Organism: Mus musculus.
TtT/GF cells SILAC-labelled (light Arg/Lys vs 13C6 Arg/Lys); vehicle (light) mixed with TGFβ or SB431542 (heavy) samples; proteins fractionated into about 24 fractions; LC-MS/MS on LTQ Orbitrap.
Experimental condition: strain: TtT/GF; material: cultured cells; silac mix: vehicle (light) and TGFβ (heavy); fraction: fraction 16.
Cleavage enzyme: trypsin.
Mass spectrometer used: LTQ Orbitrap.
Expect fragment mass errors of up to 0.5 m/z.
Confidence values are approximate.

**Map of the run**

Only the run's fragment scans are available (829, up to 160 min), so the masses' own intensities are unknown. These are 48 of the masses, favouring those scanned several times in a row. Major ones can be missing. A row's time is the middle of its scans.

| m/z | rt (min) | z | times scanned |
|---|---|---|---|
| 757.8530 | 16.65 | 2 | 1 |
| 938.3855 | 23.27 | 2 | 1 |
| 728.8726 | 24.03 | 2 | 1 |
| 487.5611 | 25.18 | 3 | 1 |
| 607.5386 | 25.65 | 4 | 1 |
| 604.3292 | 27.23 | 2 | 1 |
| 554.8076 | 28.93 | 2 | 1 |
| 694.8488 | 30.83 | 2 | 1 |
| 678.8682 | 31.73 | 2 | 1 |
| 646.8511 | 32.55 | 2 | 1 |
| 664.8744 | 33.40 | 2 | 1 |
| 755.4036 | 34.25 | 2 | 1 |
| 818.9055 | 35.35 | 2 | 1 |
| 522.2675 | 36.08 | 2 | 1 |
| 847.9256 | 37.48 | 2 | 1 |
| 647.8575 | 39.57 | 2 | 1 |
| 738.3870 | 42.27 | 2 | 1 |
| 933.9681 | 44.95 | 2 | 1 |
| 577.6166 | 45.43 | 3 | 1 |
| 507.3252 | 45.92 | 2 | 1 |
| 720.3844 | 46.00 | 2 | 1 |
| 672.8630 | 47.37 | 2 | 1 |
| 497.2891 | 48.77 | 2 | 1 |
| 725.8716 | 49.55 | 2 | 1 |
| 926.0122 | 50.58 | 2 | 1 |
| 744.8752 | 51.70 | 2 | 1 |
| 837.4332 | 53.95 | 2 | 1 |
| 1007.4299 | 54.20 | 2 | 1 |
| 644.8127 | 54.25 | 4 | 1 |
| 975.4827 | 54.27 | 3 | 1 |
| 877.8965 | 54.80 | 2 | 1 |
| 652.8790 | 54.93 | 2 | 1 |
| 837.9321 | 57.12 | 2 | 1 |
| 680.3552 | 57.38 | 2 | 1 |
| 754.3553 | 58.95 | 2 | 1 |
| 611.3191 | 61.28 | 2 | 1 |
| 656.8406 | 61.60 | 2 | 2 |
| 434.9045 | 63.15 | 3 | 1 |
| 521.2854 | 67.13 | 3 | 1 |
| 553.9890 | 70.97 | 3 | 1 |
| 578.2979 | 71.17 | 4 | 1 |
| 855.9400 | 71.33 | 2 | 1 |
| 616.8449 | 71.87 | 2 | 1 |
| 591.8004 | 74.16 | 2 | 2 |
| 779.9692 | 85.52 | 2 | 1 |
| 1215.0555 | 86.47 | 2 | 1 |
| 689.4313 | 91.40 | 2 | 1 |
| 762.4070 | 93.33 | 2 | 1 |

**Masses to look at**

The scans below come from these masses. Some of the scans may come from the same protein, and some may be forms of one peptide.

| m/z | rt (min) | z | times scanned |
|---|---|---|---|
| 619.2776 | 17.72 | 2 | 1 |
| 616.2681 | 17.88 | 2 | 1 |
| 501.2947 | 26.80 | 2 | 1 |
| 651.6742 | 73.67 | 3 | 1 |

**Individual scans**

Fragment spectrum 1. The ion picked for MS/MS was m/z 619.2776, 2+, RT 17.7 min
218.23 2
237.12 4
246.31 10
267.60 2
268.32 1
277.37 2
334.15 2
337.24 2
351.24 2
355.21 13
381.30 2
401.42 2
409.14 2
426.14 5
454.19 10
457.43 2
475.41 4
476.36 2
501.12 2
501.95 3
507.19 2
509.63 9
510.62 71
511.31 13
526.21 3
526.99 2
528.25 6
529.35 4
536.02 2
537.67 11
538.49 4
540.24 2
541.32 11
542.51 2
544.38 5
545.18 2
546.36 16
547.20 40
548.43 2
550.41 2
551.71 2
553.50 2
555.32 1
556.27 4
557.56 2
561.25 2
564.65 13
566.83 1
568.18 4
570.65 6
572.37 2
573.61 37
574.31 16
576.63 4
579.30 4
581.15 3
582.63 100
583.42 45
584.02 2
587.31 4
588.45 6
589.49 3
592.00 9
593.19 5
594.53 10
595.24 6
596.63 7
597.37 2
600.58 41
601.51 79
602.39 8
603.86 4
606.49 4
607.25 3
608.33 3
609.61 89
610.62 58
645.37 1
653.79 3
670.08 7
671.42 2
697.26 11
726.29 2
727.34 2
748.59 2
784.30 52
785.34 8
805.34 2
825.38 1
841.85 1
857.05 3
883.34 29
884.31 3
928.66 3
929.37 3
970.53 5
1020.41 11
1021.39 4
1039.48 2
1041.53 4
Annotation:
m/z 355.21: b3
m/z 381.30: y3
m/z 426.14: a4
m/z 454.19: b4
m/z 510.62: y8++
m/z 540.24: a5
m/z 541.32: y4
m/z 542.51: y4 iso1
m/z 568.18: b5
m/z 697.26: b6
m/z 784.30: y6
m/z 785.34: y6 iso1
m/z 883.34: y7
m/z 884.31: y7 iso1
m/z 970.53: b8
m/z 1020.41: y8
m/z 1021.39: y8 iso1
Ranking: {"GC[Carbamidomethyl]HVNEC[Carbamidomethyl]LSR[Label:13C(6)]": "almost certain"}
From: Prolow-density lipoprotein receptor-related protein 1 (Lrp1, Q91ZX7)

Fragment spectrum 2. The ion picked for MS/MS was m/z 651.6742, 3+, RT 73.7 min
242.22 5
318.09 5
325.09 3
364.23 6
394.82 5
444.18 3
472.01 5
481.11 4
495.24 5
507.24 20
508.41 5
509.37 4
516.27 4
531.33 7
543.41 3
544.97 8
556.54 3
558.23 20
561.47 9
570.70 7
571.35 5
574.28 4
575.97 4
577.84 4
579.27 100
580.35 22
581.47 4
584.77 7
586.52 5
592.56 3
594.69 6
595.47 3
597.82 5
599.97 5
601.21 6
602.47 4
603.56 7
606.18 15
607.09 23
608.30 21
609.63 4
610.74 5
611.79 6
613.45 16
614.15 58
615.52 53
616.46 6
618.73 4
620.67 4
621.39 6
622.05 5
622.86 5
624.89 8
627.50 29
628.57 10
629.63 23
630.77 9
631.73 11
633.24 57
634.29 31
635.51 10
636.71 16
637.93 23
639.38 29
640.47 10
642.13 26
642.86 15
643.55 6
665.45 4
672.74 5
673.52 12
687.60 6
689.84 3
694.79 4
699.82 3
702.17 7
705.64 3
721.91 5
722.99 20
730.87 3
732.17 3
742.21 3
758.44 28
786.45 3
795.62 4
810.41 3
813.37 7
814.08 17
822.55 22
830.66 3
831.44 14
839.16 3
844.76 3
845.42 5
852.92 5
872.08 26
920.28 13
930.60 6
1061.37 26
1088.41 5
Annotation:
m/z 364.23: y3
m/z 507.24: y9-H2O++
m/z 614.15: y17+++
m/z 633.24: y6-H2O
m/z 634.29: y6-H2O iso1
m/z 642.86: b12-H2O++
m/z 673.52: y12++
m/z 722.99: y13++
m/z 758.44: y14++
m/z 822.55: y15++
m/z 845.42: y8
m/z 872.08: y16++
m/z 920.28: y17++
Ranking: {"IPVQAVWAGWGHASENPK[Label:13C(6)]": "almost certain"}
From: Acetyl-CoA carboxylase 1 (Acaca, Q5SWU9) (or a close relative)

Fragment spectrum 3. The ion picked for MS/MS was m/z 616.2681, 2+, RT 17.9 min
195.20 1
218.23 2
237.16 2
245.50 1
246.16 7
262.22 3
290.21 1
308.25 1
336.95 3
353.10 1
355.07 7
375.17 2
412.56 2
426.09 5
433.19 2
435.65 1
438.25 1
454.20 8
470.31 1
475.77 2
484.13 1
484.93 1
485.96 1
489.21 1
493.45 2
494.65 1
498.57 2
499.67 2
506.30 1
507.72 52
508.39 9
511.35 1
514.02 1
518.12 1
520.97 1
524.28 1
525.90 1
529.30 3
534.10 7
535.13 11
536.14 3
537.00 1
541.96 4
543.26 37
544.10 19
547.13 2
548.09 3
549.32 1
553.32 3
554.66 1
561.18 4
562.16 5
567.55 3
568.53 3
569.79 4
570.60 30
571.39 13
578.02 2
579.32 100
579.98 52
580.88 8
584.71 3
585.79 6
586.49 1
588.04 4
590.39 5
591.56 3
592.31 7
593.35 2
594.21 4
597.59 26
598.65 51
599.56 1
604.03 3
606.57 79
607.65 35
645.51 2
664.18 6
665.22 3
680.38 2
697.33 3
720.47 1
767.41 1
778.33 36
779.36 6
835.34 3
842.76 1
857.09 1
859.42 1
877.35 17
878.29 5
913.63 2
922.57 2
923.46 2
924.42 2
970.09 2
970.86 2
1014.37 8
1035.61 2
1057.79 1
Against scan 1, this peptide measures about 6.02 Da lighter. The peaks in common include scan 1's b3, b4 and b6. Shifted by that mass: scan 1's y3 to 375.17, y4 to 535.13, y6 to 778.33, y7 to 877.35, y8 to 1014.37.
Annotation:
m/z 262.22: y2
m/z 336.95: b3-H2O
m/z 355.07: b3
m/z 375.17: y3
m/z 426.09: a4
m/z 454.20: b4
m/z 507.72: y8++
m/z 535.13: y4
m/z 536.14: y4 iso1
m/z 664.18: y5
m/z 665.22: y5 iso1
m/z 697.33: b6
m/z 778.33: y6
m/z 779.36: y6 iso1
m/z 877.35: y7
m/z 878.29: y7 iso1
m/z 1014.37: y8
Ranking: {"GC[Carbamidomethyl]HVNEC[Carbamidomethyl]LSR": "almost certain"}
From: Prolow-density lipoprotein receptor-related protein 1 (Lrp1, Q91ZX7)

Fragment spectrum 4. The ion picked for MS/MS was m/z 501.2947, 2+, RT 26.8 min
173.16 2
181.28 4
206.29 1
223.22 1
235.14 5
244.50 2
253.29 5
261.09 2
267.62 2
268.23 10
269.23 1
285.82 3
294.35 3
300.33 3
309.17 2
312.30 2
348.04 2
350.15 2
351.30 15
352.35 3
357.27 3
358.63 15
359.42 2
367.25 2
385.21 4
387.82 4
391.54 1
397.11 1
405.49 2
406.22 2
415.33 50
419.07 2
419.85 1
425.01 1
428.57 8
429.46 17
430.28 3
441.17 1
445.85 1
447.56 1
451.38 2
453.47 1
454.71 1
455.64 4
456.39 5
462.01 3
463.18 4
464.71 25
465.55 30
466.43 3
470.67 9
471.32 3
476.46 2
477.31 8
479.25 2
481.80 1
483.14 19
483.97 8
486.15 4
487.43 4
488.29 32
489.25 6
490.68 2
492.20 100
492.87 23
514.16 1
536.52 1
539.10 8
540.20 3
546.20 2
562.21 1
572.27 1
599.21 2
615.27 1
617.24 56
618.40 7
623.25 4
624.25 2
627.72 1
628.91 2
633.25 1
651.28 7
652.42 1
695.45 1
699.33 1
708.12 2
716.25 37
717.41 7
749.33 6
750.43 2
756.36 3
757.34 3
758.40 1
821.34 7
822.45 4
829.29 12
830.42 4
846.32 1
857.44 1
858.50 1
Annotation:
m/z 268.23: b3-H2O
m/z 351.30: y3
m/z 352.35: y3 iso1
m/z 358.63: y6++
m/z 385.21: b4
m/z 415.33: y7++
m/z 465.55: y8++
m/z 488.29: y4
m/z 489.25: y4 iso1
m/z 492.20: precursor-H2O++
m/z 599.21: y5-H2O
m/z 617.24: y5
m/z 618.40: y5 iso1
m/z 651.28: b6
m/z 652.42: b6 iso1
m/z 716.25: y6
m/z 717.41: y6 iso1
m/z 821.34: b8
m/z 822.45: b8 iso1
m/z 829.29: y7
m/z 830.42: y7 iso1
Ranking: {"ATLVEHGIR[Label:13C(6)]": "almost certain"}
From: Acetyl-CoA carboxylase 1 (Acaca, Q5SWU9)

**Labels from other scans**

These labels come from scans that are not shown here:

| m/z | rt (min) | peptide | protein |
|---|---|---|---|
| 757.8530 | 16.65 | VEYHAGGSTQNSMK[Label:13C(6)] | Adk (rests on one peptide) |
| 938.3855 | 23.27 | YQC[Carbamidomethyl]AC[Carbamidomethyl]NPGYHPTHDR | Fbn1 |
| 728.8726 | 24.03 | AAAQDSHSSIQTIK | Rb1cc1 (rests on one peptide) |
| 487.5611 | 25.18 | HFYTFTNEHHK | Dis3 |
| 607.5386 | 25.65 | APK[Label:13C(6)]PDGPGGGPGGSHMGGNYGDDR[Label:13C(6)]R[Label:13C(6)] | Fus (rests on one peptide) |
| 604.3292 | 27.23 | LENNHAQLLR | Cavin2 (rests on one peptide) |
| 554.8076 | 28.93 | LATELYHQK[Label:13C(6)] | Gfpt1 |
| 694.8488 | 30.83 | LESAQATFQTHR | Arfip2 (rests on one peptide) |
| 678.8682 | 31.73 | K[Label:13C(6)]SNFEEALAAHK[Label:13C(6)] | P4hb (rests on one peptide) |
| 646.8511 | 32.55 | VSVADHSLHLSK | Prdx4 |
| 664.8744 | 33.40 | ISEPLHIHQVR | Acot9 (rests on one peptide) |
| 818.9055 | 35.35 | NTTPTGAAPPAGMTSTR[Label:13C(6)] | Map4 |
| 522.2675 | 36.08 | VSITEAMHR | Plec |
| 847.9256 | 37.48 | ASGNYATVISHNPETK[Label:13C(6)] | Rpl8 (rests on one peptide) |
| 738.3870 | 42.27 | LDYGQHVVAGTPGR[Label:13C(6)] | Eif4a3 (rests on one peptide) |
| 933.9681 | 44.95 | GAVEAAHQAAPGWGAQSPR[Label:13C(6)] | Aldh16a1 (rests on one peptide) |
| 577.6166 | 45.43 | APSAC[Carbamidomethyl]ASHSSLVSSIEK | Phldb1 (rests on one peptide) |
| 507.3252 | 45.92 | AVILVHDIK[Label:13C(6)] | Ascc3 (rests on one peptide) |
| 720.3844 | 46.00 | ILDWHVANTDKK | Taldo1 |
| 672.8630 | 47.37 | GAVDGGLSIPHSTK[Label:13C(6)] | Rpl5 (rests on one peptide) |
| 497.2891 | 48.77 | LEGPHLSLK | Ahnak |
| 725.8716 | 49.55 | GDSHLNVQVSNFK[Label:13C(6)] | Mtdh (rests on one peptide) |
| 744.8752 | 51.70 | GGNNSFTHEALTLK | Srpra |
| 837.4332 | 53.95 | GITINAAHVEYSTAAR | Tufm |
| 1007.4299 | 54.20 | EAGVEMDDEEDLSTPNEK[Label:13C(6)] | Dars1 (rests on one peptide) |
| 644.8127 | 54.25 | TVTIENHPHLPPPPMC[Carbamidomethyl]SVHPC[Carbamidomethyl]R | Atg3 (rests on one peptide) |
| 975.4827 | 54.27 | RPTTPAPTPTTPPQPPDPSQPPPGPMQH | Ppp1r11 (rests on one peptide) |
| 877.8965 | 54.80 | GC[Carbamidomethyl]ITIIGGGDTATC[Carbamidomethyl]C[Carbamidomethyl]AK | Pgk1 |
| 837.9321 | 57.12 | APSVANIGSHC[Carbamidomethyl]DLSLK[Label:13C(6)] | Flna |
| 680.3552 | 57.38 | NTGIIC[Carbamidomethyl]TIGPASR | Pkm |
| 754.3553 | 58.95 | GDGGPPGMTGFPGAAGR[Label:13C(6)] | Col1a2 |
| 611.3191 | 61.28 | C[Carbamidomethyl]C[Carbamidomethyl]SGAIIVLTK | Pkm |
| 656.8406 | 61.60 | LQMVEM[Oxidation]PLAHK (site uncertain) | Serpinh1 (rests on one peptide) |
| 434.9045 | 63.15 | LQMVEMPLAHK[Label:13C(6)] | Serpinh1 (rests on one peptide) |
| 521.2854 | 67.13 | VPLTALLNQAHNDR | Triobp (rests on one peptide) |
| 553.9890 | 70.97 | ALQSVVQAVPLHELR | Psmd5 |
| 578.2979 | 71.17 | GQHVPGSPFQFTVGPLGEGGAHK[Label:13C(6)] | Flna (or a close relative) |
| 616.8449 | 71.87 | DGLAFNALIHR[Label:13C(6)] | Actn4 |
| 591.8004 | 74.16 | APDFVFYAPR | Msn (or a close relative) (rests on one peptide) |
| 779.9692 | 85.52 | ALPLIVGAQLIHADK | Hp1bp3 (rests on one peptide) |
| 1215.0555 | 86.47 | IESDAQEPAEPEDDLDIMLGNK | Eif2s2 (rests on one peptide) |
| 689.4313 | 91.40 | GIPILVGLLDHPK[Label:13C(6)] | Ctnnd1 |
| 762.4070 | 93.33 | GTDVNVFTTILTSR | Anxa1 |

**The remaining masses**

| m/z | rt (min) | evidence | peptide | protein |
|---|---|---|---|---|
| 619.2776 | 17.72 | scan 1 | GC[Carbamidomethyl]HVNEC[Carbamidomethyl]LSR[Label:13C(6)] | Lrp1 |
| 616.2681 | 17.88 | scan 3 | GC[Carbamidomethyl]HVNEC[Carbamidomethyl]LSR | Lrp1 |
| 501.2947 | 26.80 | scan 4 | ATLVEHGIR[Label:13C(6)] | Acaca |
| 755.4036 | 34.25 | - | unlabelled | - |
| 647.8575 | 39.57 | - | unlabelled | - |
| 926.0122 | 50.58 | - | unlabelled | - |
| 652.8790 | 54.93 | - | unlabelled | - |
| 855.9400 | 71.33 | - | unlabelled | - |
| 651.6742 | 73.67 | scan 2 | IPVQAVWAGWGHASENPK[Label:13C(6)] | Acaca (or a close relative) |

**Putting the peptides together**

- Scans 2 and 4: 2 peptides of Acetyl-CoA carboxylase 1 (Acaca, Q5SWU9). These scans cover residues 199-216 and 1316-1324 of its 2345 residues. 1 of the peptides could also come from a close relative.